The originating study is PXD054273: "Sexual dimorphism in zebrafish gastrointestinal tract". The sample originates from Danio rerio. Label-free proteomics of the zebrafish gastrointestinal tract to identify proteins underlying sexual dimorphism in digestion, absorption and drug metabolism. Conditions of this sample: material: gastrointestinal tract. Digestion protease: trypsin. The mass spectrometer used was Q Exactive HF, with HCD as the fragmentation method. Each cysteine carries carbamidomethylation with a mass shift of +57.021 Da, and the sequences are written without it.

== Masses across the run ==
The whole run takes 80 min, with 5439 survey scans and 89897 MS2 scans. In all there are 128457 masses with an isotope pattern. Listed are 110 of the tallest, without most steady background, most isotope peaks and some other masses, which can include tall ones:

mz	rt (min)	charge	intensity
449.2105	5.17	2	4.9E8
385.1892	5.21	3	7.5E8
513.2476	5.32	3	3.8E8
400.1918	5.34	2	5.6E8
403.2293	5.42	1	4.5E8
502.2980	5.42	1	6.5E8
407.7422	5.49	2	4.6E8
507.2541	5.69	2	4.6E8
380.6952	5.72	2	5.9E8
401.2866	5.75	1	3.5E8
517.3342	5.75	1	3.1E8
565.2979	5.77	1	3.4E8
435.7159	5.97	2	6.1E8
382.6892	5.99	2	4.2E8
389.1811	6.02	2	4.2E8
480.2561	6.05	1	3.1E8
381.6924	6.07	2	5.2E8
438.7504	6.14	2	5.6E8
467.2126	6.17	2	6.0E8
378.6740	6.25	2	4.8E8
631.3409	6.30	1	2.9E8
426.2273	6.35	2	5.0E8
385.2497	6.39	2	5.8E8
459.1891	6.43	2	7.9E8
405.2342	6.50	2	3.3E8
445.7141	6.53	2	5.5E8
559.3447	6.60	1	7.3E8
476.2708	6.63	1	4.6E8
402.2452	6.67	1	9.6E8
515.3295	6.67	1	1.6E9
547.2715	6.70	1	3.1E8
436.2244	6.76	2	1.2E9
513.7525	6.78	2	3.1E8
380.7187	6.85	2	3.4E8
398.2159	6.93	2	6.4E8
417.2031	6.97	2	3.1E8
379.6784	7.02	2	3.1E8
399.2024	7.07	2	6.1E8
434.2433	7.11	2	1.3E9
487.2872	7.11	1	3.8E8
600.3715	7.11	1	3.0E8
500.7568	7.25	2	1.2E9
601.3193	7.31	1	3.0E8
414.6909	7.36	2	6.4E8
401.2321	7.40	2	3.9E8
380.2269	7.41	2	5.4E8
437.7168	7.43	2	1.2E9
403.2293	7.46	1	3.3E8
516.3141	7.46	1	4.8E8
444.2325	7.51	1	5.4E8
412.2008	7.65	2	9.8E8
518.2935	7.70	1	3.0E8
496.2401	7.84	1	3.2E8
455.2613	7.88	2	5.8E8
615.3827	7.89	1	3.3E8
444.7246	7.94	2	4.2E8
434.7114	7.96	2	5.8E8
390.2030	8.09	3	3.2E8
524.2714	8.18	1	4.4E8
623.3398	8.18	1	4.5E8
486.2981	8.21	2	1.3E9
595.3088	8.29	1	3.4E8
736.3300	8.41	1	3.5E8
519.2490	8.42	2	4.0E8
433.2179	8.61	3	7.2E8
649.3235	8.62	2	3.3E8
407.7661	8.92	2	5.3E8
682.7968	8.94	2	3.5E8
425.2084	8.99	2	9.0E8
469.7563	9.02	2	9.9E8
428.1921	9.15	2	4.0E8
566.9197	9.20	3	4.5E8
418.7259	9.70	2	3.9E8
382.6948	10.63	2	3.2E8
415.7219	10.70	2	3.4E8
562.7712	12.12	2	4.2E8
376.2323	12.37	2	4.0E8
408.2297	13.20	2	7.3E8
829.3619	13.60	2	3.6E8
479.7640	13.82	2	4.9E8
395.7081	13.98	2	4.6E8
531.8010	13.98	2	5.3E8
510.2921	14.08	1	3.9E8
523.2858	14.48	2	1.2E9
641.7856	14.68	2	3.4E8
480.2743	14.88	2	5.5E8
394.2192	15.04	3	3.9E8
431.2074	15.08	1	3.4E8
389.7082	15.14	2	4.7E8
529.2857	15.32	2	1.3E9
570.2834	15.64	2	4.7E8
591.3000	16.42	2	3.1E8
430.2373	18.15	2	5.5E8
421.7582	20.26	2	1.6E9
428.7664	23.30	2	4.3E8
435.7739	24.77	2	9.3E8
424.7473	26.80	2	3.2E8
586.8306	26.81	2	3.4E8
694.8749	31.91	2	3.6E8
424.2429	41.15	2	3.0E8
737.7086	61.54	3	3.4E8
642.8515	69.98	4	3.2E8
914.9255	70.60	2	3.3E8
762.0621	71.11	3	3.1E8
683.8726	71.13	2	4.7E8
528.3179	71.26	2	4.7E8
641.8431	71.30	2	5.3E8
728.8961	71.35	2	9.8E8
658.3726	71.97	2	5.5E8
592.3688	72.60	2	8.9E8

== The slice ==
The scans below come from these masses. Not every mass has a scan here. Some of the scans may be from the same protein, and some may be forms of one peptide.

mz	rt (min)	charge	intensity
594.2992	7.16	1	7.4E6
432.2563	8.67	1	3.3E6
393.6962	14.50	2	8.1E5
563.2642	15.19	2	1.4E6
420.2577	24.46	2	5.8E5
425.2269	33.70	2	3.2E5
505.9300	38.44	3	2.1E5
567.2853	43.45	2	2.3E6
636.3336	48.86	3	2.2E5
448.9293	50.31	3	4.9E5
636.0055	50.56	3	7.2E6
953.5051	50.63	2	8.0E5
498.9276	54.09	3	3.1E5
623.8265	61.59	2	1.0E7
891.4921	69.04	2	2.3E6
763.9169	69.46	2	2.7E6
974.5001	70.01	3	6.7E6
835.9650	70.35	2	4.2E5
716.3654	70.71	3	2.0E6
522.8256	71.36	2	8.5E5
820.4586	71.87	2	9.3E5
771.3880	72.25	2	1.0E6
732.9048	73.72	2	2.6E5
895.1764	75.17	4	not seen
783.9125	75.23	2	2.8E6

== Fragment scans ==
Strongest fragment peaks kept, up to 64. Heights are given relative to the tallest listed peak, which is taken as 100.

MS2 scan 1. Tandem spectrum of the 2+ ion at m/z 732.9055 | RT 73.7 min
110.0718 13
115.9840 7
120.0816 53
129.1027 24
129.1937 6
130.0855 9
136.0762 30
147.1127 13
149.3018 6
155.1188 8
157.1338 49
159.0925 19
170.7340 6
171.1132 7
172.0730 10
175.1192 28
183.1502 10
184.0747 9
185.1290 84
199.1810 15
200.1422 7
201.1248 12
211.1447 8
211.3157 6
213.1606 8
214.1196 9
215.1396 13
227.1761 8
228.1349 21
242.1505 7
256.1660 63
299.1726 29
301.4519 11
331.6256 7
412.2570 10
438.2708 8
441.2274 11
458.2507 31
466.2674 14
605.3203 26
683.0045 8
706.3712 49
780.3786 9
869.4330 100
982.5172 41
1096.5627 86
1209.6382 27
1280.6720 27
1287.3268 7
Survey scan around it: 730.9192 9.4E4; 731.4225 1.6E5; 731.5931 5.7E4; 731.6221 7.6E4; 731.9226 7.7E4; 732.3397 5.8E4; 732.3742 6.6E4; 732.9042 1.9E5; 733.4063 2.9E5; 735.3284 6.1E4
Assignments:
- 175.1192: y1
- 458.2507: y3
- 605.3203: y4
- 706.3712: y5
- 869.4330: y6
- 982.5172: y7
- 1096.5627: y8
- 1209.6382: y9
- 1280.6720: y10
- 185.1290: b2
- 256.1660: b3
- 441.2274: y3-NH3
- 466.2674: b5-NH3
- 157.1338: a2
- 228.1349: internal LN
- 299.1726: internal ALN
- 412.2570: internal LALN
- 120.0816: imm F
- 136.0762: imm Y
- 159.0925: imm W
Sequences that fit:
- ALALNLYTFPWR (high, 99%)
Protein: GDH/6PGL endoplasmic bifunctional protein (h6pd, E7FGT2)

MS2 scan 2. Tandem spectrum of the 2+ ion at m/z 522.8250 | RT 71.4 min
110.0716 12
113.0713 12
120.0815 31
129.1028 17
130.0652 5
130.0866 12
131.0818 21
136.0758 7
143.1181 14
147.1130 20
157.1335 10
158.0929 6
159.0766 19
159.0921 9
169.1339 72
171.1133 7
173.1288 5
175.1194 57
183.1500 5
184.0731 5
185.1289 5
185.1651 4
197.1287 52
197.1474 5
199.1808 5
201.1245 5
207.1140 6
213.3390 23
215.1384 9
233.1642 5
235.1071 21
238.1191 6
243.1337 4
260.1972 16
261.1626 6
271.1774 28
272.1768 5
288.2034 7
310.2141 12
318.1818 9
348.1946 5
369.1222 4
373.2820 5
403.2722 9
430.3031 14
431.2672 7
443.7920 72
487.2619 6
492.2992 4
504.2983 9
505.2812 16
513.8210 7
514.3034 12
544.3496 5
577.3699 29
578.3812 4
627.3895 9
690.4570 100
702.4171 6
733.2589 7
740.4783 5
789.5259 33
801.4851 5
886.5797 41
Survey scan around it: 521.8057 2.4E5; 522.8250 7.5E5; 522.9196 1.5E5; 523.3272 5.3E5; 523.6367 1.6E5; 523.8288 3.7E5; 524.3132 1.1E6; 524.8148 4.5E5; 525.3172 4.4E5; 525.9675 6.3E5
Assignments:
- 147.1130: y1
- 260.1972: y2
- 373.2820: y3
- 430.3031: y4
- 577.3699: y5
- 690.4570: y6
- 789.5259: y7
- 886.5797: y8
- 443.7920: y8 2+
- 159.0766: b2
- 129.1028: y1-H2O
- 130.0866: y1-NH3
- 238.1191: b3-H2O
- 131.0818: a2
- 513.8210: precursor-H2O 2+
- 143.1181: internal GI-CO
- 169.1339: internal PV-CO
- 171.1133: internal GI
- 197.1287: internal PV
- 233.1642: internal LF-CO
- 261.1626: internal LF
- 310.2141: internal PVL
- 318.1818: internal LFG
- 431.2672: internal LFGI
- 514.3034: internal PVLFG
- 627.3895: internal PVLFGI
- 120.0815: imm F
Sequences that fit:
- GTPVLFGILK (high, 99%)
Protein: GDH/6PGL endoplasmic bifunctional protein (h6pd, E7FGT2)

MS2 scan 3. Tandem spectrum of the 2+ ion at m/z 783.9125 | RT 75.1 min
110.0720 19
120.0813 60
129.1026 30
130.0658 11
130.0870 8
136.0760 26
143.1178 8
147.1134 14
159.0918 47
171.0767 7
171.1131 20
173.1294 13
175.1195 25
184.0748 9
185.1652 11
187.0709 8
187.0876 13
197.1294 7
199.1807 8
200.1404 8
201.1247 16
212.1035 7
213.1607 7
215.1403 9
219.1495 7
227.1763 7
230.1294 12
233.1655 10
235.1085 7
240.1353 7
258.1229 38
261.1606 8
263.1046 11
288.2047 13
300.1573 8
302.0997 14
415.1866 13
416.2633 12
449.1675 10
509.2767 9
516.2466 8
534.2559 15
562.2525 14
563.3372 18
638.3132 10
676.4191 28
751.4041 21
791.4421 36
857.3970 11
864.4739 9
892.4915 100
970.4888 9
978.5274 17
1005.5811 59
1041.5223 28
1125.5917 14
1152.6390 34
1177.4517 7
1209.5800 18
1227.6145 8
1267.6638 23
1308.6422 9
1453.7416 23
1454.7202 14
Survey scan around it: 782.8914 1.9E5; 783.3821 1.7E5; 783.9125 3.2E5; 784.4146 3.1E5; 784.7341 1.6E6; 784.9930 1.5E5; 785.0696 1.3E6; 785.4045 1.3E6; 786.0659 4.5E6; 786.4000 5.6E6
Assignments:
- 175.1195: y1
- 288.2047: y2
- 416.2633: y3
- 563.3372: y4
- 676.4191: y5
- 791.4421: y6
- 892.4915: y7
- 1005.5811: y8
- 1152.6390: y9
- 1267.6638: y10
- 1453.7416: y12
- 171.1131: b2
- 300.1573: b3
- 415.1866: b4
- 562.2525: b5
- 143.1178: a2
- 534.2559: a5
- 187.0709: internal GE
- 197.1294: internal LT-H2O
- 215.1403: internal LT
- 233.1655: internal FL-CO
- 235.1085: internal DF-CO
- 261.1606: internal FL
- 263.1046: internal DF
- 302.0997: internal GED
- 449.1675: internal GEDF
- 120.0813: imm F
Sequences that fit:
- IGEDFLTDLFQLR (high, 99%)
Protein: Alpha-1,4 glucan phosphorylase (pygb, A4IG19)

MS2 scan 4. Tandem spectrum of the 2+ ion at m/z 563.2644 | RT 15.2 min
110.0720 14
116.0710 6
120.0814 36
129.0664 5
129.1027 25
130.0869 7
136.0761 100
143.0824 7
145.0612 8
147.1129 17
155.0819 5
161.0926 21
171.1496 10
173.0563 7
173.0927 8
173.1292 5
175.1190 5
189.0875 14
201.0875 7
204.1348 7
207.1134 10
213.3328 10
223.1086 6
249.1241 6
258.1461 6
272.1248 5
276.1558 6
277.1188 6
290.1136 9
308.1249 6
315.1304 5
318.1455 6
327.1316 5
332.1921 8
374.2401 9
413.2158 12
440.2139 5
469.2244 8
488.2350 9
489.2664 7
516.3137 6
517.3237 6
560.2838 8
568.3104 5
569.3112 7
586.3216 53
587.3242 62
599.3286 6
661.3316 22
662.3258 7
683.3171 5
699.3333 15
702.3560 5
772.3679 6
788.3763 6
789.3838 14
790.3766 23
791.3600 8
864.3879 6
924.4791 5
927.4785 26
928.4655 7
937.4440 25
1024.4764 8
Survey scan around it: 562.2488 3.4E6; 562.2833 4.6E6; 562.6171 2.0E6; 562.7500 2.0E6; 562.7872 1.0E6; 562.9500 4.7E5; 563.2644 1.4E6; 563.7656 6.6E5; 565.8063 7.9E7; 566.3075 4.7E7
Assignments:
- 147.1129: y1
- 276.1558: y2
- 413.2158: y3
- 560.2838: y4
- 661.3316: y5
- 790.3766: y6
- 937.4440: y7
- 469.2244: y7 2+
- 1024.4764: y8
- 189.0875: b2
- 129.1027: y1-H2O
- 130.0869: y1-NH3
- 258.1461: y2-H2O
- 772.3679: y6-H2O
- 318.1455: b3-H2O
- 161.0926: a2
- 110.0720: imm H
- 120.0814: imm F
Sequences that fit:
- TSFETFHEK (high, 99%)
Protein: Alpha-1,4 glucan phosphorylase (pygb, A4IG19)

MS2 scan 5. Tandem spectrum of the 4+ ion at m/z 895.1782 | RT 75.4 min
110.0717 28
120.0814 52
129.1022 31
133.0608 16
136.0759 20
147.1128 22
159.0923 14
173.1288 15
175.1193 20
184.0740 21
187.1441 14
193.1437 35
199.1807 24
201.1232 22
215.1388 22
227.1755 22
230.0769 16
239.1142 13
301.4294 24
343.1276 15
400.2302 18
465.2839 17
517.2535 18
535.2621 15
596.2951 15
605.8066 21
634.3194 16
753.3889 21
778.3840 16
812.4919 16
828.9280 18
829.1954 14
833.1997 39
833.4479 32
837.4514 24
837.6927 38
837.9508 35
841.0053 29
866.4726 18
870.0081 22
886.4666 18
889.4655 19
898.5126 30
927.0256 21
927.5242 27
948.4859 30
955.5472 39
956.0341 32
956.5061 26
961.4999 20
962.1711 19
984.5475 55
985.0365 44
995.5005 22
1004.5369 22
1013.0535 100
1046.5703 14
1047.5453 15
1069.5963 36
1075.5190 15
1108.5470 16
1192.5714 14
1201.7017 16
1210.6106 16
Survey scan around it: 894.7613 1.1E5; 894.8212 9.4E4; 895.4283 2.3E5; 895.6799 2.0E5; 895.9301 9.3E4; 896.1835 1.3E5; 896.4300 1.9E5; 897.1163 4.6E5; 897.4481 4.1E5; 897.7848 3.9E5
Assignments: -
Sequences that fit: no reliable match

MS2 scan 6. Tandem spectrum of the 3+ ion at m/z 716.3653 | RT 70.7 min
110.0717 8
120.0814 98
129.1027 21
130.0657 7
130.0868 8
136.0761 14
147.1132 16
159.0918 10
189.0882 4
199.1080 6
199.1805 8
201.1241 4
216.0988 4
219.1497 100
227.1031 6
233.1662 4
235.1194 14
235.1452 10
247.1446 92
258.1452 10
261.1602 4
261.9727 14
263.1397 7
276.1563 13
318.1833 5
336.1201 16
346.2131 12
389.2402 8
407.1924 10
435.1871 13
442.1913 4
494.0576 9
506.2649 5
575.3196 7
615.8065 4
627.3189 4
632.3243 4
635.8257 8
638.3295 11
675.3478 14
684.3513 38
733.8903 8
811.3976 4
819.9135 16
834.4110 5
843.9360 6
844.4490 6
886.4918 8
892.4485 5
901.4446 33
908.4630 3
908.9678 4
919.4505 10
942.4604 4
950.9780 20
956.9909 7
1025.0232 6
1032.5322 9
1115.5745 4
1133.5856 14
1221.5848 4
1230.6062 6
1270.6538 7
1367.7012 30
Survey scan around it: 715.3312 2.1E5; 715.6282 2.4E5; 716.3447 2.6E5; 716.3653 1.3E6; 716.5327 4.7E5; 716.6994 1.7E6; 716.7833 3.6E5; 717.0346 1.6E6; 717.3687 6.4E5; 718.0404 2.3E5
Assignments:
- 147.1132: y1
- 276.1563: y2
- 389.2402: y3
- 575.3196: y4
- 919.4505: y7
- 1032.5322: y8
- 1133.5856: y9
- 1270.6538: y10
- 635.8257: y10 2+
- 1367.7012: y11
- 684.3513: y11 2+
- 733.8903: y12 2+
- 819.9135: y14 2+
- 901.4446: y15 2+
- 950.9780: y16 2+
- 247.1446: b2
- 346.2131: b3
- 129.1027: y1-H2O
- 130.0868: y1-NH3
- 258.1452: y2-H2O
- 1115.5745: y9-H2O
- 627.3189: y10-NH3 2+
- 675.3478: y11-H2O 2+
- 811.3976: y14-NH3 2+
- 942.4604: y16-NH3 2+
- 219.1497: a2
- 201.1241: internal LS
- 216.0988: internal SQ
- 235.1194: internal PH
- 235.1452: internal VY-CO
- 263.1397: internal VY
- 336.1201: internal YGD
- 435.1871: internal VYGD
- 110.0717: imm H
- 120.0814: imm F
- 136.0761: imm Y
- 159.0918: imm W
Sequences that fit:
- VFVYGDVPHTLSQEWIEK (high, 99%)
Protein: Cytochrome c oxidase subunit 4 (cox4i1l, F1R6I1)

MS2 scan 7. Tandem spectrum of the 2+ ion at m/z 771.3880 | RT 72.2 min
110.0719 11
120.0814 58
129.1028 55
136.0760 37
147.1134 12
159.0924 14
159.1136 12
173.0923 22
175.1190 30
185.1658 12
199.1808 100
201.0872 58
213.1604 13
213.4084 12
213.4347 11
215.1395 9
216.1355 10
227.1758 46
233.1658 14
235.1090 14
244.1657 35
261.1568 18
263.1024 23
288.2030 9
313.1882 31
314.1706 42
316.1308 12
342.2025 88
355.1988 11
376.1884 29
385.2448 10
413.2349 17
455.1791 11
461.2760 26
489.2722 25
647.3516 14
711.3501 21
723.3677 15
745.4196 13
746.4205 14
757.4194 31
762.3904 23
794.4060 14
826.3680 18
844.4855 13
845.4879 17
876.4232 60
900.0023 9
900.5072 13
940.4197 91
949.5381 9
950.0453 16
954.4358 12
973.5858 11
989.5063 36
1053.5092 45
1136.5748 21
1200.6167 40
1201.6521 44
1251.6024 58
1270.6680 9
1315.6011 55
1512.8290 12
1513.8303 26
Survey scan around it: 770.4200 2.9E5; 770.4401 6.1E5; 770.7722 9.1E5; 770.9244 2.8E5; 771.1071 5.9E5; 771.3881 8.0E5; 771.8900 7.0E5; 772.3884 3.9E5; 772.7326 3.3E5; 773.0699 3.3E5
Assignments:
- 175.1190: y1
- 288.2030: y2
- 711.3501: y5
- 940.4197: y7
- 1053.5092: y8
- 1315.6011: y10
- 227.1758: b2
- 342.2025: b3
- 489.2722: b4
- 647.3516: y5-CH4SO
- 876.4232: y7-CH4SO
- 989.5063: y8-CH4SO
- 1136.5748: y9-CH4SO
- 1251.6024: y10-CH4SO
- 199.1808: a2
- 461.2760: a4
- 376.1884: internal LDF
- 120.0814: imm F
Sequences that fit:
- LLDFINDEM(+15.99)FIR (high, 99%)
Protein: Alpha-1,4 glucan phosphorylase (pygb, A4IG19)

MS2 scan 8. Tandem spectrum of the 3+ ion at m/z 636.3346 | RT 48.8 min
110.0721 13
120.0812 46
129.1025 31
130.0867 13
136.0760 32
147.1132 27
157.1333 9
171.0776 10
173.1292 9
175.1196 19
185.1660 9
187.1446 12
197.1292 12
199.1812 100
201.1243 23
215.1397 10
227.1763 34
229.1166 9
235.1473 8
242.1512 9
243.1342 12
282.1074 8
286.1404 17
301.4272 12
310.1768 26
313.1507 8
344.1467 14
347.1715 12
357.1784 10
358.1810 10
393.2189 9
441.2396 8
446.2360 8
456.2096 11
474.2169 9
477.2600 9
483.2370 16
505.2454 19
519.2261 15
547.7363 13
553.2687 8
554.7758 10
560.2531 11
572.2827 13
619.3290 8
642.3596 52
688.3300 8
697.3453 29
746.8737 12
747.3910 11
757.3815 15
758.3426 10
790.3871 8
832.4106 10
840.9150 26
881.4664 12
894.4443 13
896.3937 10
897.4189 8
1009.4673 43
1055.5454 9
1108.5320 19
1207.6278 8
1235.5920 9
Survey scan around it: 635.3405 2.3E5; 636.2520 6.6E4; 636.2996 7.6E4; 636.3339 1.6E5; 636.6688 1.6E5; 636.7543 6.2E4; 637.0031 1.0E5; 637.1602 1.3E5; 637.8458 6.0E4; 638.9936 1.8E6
Assignments:
- 175.1196: y1
- 347.1715: y3
- 446.2360: y4
- 642.3596: y6
- 757.3815: y7
- 894.4443: y8
- 1009.4673: y9
- 505.2454: y9 2+
- 1108.5320: y10
- 554.7758: y10 2+
- 1207.6278: y11
- 697.3453: y13 2+
- 746.8737: y14 2+
- 790.3871: y15 2+
- 840.9150: y16 2+
- 227.1763: b2
- 688.3300: y13-H2O 2+
- 832.4106: y16-NH3 2+
- 199.1812: a2
- 187.1446: internal IT-CO
- 197.1292: internal PV
- 201.1243: internal EV-CO
- 215.1397: internal IT
- 229.1166: internal EV
- 286.1404: internal VGE
- 110.0721: imm H
Sequences that fit:
- LITSVGEVVN(+0.98)HDPVVGDR (high, 99%)
Protein: Alpha-1,4 glucan phosphorylase (pygb, A4IG19)

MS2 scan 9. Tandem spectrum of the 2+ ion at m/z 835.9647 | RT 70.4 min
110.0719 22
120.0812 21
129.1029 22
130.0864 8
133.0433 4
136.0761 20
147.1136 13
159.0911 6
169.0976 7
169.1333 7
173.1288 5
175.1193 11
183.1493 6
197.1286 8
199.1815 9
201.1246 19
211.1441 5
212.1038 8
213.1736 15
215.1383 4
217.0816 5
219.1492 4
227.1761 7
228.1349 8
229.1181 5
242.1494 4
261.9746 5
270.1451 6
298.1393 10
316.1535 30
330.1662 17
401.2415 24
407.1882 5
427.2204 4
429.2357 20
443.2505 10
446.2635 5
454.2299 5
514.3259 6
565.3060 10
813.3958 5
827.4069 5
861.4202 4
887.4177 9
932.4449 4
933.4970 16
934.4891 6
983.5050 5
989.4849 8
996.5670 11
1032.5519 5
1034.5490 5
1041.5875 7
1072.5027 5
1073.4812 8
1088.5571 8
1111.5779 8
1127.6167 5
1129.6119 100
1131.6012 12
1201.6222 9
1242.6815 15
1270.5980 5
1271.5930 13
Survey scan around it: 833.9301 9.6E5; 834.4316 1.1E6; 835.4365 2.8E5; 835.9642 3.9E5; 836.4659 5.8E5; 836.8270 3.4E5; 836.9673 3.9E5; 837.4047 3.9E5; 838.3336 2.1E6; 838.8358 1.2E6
Assignments:
- 147.1136: y1
- 446.2635: y4
- 933.4970: y9
- 1032.5519: y10
- 1129.6119: y11
- 565.3060: y11 2+
- 1242.6815: y12
- 201.1246: b2
- 316.1535: b3
- 429.2357: b4
- 129.1029: y1-H2O
- 130.0864: y1-NH3
- 298.1393: b3-H2O
- 173.1288: a2
- 401.2415: a4
- 330.1662: internal TDI
- 443.2505: internal TDIL
Sequences that fit:
- VTDILPVGTSLEEGLK (high, 99%)
Protein: 3'-5' exoribonuclease HELZ2 (helz2b, A0A8N7URF7)

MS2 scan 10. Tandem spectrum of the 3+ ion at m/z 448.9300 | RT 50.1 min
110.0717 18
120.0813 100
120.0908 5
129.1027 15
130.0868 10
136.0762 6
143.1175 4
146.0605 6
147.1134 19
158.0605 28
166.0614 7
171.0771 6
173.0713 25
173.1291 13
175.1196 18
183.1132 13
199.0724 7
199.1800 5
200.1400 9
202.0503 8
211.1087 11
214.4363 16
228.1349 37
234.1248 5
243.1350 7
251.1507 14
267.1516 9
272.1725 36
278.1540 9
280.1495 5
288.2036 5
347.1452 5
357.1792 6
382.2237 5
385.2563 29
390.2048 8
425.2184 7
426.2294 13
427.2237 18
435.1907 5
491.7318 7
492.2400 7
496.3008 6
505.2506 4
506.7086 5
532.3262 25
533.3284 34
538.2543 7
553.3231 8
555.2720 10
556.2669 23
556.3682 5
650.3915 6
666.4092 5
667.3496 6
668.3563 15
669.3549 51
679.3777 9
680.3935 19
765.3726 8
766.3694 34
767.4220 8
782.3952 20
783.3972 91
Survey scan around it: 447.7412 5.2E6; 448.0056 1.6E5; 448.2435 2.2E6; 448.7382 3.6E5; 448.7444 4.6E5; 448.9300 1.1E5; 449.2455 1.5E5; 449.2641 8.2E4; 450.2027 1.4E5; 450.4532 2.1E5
Assignments:
- 175.1196: y1
- 288.2036: y2
- 553.3231: y4
- 666.4092: y5
- 382.2237: y9 3+
- 679.3777: b6
- 183.1132: b2-H2O
- 173.1291: a2
- 110.0717: imm H
Sequences that fit:
- SIHDLLLQHIR (fairly high, 90%)
Protein: GDH/6PGL endoplasmic bifunctional protein (h6pd, E7FGT2)

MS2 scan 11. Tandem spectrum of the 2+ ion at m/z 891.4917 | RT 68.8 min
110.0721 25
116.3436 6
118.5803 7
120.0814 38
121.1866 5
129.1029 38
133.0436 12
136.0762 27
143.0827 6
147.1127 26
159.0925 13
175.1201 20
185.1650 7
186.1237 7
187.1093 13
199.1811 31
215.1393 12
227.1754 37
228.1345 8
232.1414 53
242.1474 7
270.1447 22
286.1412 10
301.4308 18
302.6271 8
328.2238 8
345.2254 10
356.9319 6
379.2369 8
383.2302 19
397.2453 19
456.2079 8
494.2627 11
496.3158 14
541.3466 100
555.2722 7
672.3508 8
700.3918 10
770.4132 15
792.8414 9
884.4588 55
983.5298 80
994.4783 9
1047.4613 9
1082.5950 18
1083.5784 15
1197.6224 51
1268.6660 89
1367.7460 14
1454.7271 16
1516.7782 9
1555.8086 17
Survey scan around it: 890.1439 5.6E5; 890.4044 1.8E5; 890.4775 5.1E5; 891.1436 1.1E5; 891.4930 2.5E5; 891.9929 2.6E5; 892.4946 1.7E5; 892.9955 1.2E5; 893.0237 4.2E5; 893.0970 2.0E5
Assignments:
- 175.1201: y1
- 232.1414: y2
- 345.2254: y3
- 541.3466: y5
- 770.4132: y7
- 884.4588: y8
- 983.5298: y9
- 1082.5950: y10
- 1197.6224: y11
- 1268.6660: y12
- 1367.7460: y13
- 1555.8086: y15
- 227.1754: b2
- 328.2238: b3
- 700.3918: b7
- 397.2453: b4-H2O
- 496.3158: b5-H2O
- 199.1811: a2
- 187.1093: internal SV
- 215.1393: internal IT
- 286.1412: internal VAD
Sequences that fit:
- LITSVADVVNNDPVIGR (high, 99%)
Protein: a variant or close relative of Alpha-1,4 glucan phosphorylase (pygb, A4IG19)

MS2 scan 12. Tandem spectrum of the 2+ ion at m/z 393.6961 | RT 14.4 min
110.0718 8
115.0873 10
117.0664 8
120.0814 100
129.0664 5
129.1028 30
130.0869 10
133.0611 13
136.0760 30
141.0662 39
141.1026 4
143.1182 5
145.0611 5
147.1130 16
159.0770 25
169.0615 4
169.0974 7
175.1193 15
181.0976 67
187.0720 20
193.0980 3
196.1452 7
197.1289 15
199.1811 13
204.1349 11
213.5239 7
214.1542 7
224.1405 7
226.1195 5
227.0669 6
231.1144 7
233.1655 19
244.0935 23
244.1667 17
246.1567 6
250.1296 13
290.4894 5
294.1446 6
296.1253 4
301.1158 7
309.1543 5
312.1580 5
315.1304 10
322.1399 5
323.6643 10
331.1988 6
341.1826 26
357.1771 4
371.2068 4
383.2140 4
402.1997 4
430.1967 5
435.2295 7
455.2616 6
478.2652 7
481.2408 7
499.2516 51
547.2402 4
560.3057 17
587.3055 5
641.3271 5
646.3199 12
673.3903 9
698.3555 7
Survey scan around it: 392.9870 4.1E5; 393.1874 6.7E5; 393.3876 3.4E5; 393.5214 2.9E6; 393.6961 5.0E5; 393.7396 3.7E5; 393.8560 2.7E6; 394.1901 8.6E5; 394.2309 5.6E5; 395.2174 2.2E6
Assignments:
- 147.1130: y1
- 244.1667: y2
- 331.1988: y3
- 478.2652: y4
- 641.3271: y5
- 698.3555: y6
- 145.0611: b2
- 129.1028: y1-H2O
- 130.0869: y1-NH3
- 117.0664: a2
- 120.0814: imm F
- 136.0760: imm Y
Sequences that fit:
- SGYFSPK at M+1 (fairly high, 95%)
Protein: a variant or close relative of Alpha-1,4 glucan phosphorylase (pygb, A4IG19)

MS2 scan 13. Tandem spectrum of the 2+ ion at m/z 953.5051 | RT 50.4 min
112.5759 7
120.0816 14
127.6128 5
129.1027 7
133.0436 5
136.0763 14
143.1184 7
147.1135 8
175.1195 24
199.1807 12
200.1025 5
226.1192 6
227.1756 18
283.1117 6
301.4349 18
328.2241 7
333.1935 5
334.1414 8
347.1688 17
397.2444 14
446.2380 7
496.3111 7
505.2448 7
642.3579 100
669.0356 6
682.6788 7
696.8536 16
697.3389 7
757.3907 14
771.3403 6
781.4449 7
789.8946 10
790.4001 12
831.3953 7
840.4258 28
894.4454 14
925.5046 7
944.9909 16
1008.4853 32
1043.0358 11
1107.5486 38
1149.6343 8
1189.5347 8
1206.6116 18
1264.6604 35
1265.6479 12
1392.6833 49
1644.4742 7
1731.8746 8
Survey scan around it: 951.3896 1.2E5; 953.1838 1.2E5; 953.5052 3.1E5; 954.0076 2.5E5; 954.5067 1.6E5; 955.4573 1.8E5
Relative to scan 8, this peptide measures about 0.99 Da lighter. Recurring here: scan 8's b2, y1, y3, y4, y6, y7 and y8. Moved by the same mass, divided by the ion's charge: that scan's y9 to 1008.4853, y10 to 1107.5486, y13 2+ to 696.8536, y15 2+ to 789.8946, y16 2+ to 840.4258.
Assignments:
- 175.1195: y1
- 347.1688: y3
- 446.2380: y4
- 642.3579: y6
- 757.3907: y7
- 894.4454: y8
- 1008.4853: y9
- 1107.5486: y10
- 1206.6116: y11
- 1392.6833: y13
- 696.8536: y13 2+
- 789.8946: y15 2+
- 840.4258: y16 2+
- 227.1756: b2
- 328.2241: b3
- 1149.6343: b11
- 1264.6604: b12
- 1731.8746: b17
- 397.2444: b4-H2O
- 496.3111: b5-H2O
- 781.4449: b8-H2O
- 199.1807: a2
- 944.9909: precursor-NH3 2+
- 790.4001: y15 2+ isotope
Sequences that fit:
- LITSVGEVVNHDPVVGDR (high, 99%)
Protein: Alpha-1,4 glucan phosphorylase (pygb, A4IG19)

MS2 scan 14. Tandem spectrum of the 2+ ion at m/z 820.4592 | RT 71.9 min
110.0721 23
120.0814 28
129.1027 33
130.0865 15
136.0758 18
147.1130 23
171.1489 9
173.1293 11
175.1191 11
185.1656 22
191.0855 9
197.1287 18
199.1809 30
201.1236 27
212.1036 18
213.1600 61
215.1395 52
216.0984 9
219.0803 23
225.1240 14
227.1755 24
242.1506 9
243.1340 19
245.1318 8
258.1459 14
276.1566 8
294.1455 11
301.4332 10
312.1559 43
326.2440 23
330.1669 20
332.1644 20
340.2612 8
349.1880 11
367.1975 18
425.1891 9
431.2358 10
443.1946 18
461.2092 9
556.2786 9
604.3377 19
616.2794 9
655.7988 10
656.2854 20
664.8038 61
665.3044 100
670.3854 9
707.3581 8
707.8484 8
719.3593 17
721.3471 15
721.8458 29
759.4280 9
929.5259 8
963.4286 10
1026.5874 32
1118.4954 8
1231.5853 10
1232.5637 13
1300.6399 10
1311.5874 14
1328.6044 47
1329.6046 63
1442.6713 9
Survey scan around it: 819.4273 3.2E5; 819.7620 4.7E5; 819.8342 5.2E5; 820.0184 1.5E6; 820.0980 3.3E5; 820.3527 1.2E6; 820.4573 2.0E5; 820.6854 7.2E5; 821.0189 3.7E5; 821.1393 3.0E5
Assignments:
- 147.1130: y1
- 276.1566: y2
- 759.4280: y7
- 929.5259: y9
- 1026.5874: y10
- 227.1755: b2
- 340.2612: b3
- 129.1027: y1-H2O
- 130.0865: y1-NH3
- 258.1459: y2-H2O
- 330.1669: y3-NH3
- 670.3854: y6-H2O
- 199.1809: a2
Sequences that fit:
- LLLCNPGLADIIAEK (high, 99%)
Protein: Alpha-1,4 glucan phosphorylase (pygb, A4IG19)

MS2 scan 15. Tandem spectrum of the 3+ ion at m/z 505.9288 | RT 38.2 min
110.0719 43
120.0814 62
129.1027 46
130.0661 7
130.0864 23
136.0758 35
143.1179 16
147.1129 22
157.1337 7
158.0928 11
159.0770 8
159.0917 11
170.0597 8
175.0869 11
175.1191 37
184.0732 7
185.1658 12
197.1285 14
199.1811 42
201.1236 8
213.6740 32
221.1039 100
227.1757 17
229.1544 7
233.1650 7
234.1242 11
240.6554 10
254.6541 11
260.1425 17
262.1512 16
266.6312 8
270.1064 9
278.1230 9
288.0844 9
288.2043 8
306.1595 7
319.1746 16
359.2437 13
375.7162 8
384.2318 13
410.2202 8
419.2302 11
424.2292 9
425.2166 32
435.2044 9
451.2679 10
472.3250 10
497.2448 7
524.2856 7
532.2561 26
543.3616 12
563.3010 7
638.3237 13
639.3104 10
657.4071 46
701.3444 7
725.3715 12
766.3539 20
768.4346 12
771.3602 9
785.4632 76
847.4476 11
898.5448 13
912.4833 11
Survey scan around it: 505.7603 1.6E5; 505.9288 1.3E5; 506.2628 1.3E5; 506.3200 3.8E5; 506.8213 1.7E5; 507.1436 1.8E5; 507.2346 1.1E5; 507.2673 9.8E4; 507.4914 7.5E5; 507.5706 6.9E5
Assignments:
- 175.1191: y1
- 306.1595: y2
- 435.2044: y3
- 532.2561: y4
- 266.6312: y4 2+
- 766.3539: y6
- 254.6541: b4 2+
- 319.1746: b5 2+
- 375.7162: b6 2+
- 419.2302: b7 2+
- 158.0928: y1-NH3
- 110.0719: imm H
- 120.0814: imm F
Sequences that fit:
- RLTHELSFPEMR (high, 99%)
Protein: Cytochrome c oxidase subunit 4 (cox4i1l, F1R6I1)

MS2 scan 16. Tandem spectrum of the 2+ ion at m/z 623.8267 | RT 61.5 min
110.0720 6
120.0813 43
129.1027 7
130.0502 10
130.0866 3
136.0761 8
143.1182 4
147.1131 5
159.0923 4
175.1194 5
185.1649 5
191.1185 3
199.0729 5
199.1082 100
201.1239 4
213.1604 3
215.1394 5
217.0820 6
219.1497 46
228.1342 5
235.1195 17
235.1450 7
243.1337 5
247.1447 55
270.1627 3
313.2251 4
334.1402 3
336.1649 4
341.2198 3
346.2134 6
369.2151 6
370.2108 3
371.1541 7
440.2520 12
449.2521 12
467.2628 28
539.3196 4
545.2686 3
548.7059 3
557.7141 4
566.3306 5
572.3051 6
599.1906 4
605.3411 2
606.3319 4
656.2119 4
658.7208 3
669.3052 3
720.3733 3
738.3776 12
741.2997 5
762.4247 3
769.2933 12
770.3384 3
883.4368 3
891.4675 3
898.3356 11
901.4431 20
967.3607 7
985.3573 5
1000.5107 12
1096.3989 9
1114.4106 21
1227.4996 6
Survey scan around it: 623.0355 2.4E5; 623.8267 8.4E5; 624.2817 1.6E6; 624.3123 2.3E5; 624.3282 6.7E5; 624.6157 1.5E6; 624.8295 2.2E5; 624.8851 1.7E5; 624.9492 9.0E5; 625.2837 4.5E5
Relative to scan 6, this peptide measures about 900.44 Da lighter. Recurring here: that scan's b2 and b3. Moved by the same mass: scan 6's y10 to 370.2108 (y3 here), y11 to 467.2628 (y4 here).
Assignments:
- 370.2108: y3
- 467.2628: y4
- 566.3306: y5
- 738.3776: y7
- 901.4431: y8
- 1000.5107: y9
- 247.1447: b2
- 346.2134: b3
- 215.1394: y2-H2O
- 449.2521: y4-H2O
- 720.3733: y7-H2O
- 883.4368: y8-H2O
- 219.1497: a2
- 235.1195: internal PH
- 336.1649: internal PHT
- 110.0720: imm H
- 120.0813: imm F
- 136.0761: imm Y
Sequences that fit:
- VFVYGDVPHTL (high, 99%)
Protein: Cytochrome c oxidase subunit 4 (cox4i1l, F1R6I1)

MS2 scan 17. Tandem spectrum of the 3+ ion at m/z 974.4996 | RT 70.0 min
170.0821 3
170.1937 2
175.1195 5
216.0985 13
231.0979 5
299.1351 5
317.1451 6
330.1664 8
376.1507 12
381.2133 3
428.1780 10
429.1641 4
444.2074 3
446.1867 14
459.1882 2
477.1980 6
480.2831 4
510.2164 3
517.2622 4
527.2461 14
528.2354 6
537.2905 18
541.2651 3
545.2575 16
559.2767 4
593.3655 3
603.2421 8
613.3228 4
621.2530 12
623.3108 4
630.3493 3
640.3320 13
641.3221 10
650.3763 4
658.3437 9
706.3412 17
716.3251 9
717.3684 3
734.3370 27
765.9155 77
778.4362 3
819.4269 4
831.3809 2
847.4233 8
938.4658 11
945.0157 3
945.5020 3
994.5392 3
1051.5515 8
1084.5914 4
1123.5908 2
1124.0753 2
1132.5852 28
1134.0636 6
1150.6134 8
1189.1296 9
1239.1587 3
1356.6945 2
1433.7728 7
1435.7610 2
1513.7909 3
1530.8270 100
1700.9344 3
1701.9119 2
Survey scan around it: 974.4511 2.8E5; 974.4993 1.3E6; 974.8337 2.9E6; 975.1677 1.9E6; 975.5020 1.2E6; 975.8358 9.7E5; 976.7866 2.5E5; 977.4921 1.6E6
Assignments:
- 175.1195: y1
- 537.2905: y4
- 650.3763: y5
- 778.4362: y6
- 938.4658: y7
- 1051.5515: y8
- 1150.6134: y9
- 1433.7728: y12
- 1530.8270: y13
- 765.9155: y13 2+
- 1700.9344: y15
- 945.0157: y17 2+
- 1132.5852: y20 2+
- 1189.1296: y21 2+
- 216.0985: b2
- 317.1451: b3
- 446.1867: b4
- 545.2575: b5
- 658.3437: b6
- 1513.7909: y13-NH3
- 1124.0753: y20-NH3 2+
- 299.1351: b3-H2O
- 428.1780: b4-H2O
- 429.1641: b4-NH3
- 527.2461: b5-H2O
- 528.2354: b5-NH3
- 640.3320: b6-H2O
- 641.3221: b6-NH3
- 517.2622: a5
- 630.3493: a6
- 231.0979: internal TE
- 330.1664: internal TEV
- 376.1507: internal PYD
- 381.2133: internal PPSV
- 444.2074: internal NTEV
- 477.1980: internal PYDT
- 480.2831: internal PPSVV
- 593.3655: internal PPSVVI
- 621.2530: internal PYDTSG
Sequences that fit:
- TNTEVLPYDTSGIPPSVVICQLPQHR (medium, 75%)

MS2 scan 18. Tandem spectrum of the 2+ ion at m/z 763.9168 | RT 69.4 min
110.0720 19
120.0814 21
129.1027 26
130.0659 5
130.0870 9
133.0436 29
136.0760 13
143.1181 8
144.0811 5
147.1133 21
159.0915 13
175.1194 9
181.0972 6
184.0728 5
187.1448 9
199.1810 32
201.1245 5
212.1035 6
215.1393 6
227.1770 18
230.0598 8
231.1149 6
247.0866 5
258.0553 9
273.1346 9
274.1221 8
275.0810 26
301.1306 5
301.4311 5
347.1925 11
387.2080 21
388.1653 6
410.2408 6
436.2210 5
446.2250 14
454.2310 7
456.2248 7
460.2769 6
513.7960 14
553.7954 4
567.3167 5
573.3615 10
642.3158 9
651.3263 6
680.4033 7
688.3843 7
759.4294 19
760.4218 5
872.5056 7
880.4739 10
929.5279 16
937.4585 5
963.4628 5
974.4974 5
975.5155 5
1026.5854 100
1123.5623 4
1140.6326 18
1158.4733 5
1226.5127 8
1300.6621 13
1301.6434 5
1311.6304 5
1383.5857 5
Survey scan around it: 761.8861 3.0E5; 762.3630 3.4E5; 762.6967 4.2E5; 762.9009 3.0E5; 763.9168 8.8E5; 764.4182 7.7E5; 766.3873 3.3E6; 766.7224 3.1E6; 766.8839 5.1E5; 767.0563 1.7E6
Against scan 14, the neutral mass is about 113.08 Da lighter. Shared peaks include that scan's b2, y1, y7, y9 and y10.
Assignments:
- 147.1133: y1
- 347.1925: y3
- 460.2769: y4
- 573.3615: y5
- 688.3843: y6
- 759.4294: y7
- 872.5056: y8
- 929.5279: y9
- 1026.5854: y10
- 513.7960: y10 2+
- 1140.6326: y11
- 1300.6621: y12
- 227.1770: b2
- 387.2080: b3
- 129.1027: y1-H2O
- 130.0870: y1-NH3
- 642.3158: y12-NH3 2+
- 937.4585: b9-NH3
- 199.1810: a2
- 212.1035: internal NP
- 247.0866: internal CN-CO
- 274.1221: internal LC
- 275.0810: internal CN
- 388.1653: internal LCN
- 454.2310: internal PGLAD
- 567.3167: internal PGLADI
- 133.0436: imm C(cam)
Sequences that fit:
- LLCNPGLADIIAEK (high, 99%)
Protein: Alpha-1,4 glucan phosphorylase (pygb, A4IG19)

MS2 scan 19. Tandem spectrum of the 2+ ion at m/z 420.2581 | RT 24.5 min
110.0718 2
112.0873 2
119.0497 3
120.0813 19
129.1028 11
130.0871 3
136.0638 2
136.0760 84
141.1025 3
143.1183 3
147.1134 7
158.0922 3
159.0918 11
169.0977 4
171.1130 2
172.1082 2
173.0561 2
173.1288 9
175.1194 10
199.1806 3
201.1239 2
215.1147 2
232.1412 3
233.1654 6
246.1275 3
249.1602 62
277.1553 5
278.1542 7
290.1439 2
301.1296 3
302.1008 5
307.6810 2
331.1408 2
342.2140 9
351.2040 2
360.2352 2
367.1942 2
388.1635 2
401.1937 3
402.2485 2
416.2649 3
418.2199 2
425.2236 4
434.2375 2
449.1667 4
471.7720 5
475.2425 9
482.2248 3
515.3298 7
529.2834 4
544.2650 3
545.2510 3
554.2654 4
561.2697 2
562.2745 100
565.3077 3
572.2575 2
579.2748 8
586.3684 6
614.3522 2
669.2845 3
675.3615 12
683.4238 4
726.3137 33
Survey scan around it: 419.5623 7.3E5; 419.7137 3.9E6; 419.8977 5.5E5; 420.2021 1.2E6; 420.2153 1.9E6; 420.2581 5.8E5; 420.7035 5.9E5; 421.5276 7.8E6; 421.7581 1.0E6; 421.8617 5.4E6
Assignments:
- 175.1194: y1
- 416.2649: y4
- 515.3298: y5
- 586.3684: y6
- 683.4238: y7
- 342.2140: y7 2+
- 158.0922: y1-NH3
- 129.1028: a2
- 112.0873: imm R-NH3
Sequences that fit:
- GVPAVGALR (fairly high, 85%)
Protein: NTPase KAP family P-loop domain-containing protein 1 (nkpd1, E7F0N5)

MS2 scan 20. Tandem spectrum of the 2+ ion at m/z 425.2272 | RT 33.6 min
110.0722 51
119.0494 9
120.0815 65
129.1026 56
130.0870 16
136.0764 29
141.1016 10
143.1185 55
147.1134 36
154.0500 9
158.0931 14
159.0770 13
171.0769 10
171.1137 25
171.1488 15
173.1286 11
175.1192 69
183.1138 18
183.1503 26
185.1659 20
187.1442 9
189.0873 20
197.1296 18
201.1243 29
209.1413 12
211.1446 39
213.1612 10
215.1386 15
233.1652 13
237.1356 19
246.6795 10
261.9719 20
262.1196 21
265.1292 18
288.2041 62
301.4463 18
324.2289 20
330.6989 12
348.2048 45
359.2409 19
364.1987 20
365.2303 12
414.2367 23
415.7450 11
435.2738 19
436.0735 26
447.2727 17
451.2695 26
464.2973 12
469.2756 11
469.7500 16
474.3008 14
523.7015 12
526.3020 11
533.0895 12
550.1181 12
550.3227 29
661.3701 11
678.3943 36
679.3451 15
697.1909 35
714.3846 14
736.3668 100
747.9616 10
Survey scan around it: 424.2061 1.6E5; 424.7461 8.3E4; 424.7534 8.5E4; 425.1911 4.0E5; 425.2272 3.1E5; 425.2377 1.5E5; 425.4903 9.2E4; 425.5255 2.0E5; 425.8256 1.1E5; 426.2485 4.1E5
Assignments:
- 175.1192: y1
- 288.2041: y2
- 435.2738: y3
- 679.3451: y5
- 736.3668: y6
- 171.1137: b2
- 158.0931: y1-NH3
- 143.1185: a2
- 120.0815: imm F
Sequences that fit:
- IGEDFIR (medium, 65%)
Protein: a variant or close relative of Alpha-1,4 glucan phosphorylase (pygb, A4IG19), if the peptide is right

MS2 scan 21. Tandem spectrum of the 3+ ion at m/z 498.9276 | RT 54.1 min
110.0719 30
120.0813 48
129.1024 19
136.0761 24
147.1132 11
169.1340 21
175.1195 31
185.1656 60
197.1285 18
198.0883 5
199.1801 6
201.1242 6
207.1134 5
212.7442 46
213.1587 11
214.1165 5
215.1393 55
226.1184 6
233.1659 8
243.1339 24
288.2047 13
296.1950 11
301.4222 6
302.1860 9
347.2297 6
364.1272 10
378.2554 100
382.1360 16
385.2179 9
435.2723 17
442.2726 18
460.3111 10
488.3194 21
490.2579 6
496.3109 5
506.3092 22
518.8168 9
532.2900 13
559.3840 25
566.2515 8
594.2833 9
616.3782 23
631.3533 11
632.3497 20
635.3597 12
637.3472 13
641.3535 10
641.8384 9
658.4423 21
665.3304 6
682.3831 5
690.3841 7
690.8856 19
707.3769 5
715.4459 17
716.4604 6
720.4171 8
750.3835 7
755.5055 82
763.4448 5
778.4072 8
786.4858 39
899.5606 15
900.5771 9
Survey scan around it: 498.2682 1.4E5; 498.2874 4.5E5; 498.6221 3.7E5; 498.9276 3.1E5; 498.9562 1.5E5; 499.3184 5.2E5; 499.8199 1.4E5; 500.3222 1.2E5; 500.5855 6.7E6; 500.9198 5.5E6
Assignments:
- 175.1195: y1
- 288.2047: y2
- 435.2723: y3
- 506.3092: y4
- 635.3597: y5
- 750.3835: y6
- 385.2179: b3
- 532.2900: b4
- 631.3533: b5
- 120.0813: imm F
Sequences that fit:
- LRDFVNDEAFIR (high, 99%)
Protein: a variant or close relative of Alpha-1,4 glucan phosphorylase (pygb, A4IG19)

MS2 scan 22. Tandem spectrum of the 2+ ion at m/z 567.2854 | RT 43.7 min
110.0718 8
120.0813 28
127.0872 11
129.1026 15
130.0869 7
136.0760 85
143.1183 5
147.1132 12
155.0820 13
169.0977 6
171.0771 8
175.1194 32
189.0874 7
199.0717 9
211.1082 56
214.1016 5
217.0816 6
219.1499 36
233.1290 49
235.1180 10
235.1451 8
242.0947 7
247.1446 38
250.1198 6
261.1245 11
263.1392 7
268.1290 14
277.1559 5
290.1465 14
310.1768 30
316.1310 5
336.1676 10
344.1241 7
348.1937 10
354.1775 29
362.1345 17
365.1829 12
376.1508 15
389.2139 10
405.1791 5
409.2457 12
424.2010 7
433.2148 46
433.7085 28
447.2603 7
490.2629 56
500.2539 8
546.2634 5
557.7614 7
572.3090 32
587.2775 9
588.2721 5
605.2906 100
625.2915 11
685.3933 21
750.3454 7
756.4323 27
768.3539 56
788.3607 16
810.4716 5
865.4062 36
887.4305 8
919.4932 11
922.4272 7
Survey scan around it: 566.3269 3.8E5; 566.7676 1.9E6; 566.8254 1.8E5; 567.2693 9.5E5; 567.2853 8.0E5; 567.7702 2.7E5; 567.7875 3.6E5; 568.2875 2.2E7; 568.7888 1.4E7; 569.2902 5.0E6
Against scan 16, this peptide measures about 113.08 Da lighter. Recurring here: scan 16's b2. Shifted by that mass: that scan's y4 to 354.1775 (y3 here), y7 to 625.2915 (y6 here), y8 to 788.3607 (y7 here), y9 to 887.4305 (y8 here).
Assignments:
- 354.1775: y3
- 625.2915: y6
- 788.3607: y7
- 887.4305: y8
- 247.1446: b2
- 336.1676: y3-H2O
- 219.1499: a2
- 110.0718: imm H
- 120.0813: imm F
- 136.0760: imm Y
Sequences that fit:
- VFVYGDVPHT (medium, 65%)
Protein: Cytochrome c oxidase subunit 4 (cox4i1l, F1R6I1), if the peptide is right

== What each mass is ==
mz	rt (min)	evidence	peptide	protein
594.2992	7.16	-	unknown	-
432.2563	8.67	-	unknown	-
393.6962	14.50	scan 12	SGYFSPK at M+1	a variant or close relative of pygb
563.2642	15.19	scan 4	TSFETFHEK	pygb
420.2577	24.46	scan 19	GVPAVGALR	nkpd1
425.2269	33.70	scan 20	IGEDFIR (uncertain)	a variant or close relative of pygb, if the peptide is right
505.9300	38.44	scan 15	RLTHELSFPEMR	cox4i1l
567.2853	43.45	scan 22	VFVYGDVPHT (uncertain)	cox4i1l, if the peptide is right
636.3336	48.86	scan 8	LITSVGEVVN(+0.98)HDPVVGDR	pygb
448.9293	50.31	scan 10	SIHDLLLQHIR	h6pd
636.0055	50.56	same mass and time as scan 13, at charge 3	LITSVGEVVNHDPVVGDR	pygb
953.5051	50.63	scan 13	LITSVGEVVNHDPVVGDR	pygb
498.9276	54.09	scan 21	LRDFVNDEAFIR	a variant or close relative of pygb
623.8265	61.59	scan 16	VFVYGDVPHTL	cox4i1l
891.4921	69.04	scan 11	LITSVADVVNNDPVIGR	a variant or close relative of pygb
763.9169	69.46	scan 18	LLCNPGLADIIAEK	pygb
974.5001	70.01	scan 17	TNTEVLPYDTSGIPPSVVICQLPQHR (uncertain)	-
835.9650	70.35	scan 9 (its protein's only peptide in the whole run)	VTDILPVGTSLEEGLK	helz2b (rests on one peptide)
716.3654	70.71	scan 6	VFVYGDVPHTLSQEWIEK	cox4i1l
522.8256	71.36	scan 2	GTPVLFGILK	h6pd
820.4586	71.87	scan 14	LLLCNPGLADIIAEK	pygb
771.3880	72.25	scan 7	LLDFINDEM(+15.99)FIR	pygb
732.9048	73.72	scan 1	ALALNLYTFPWR	h6pd
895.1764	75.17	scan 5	unknown	-
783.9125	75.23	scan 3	IGEDFLTDLFQLR	pygb

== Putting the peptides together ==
- Scans 1, 2 and 10: 3 peptides of GDH/6PGL endoplasmic bifunctional protein (h6pd, E7FGT2). These scans cover residues 80-89, 601-612 and 635-645 of its 791 residues.
- Scans 3, 4, 7, 8, 11, 12, 13, 14, 18 and 21: 9 peptides of Alpha-1,4 glucan phosphorylase (pygb, A4IG19) or of its close relatives. Scan 20 may belong here too.
- Scans 6, 15 and 16: 3 peptides of Cytochrome c oxidase subunit 4 (cox4i1l, F1R6I1). These scans cover residues 88-99 and 128-145 of its 173 residues. Scan 22 may belong here too.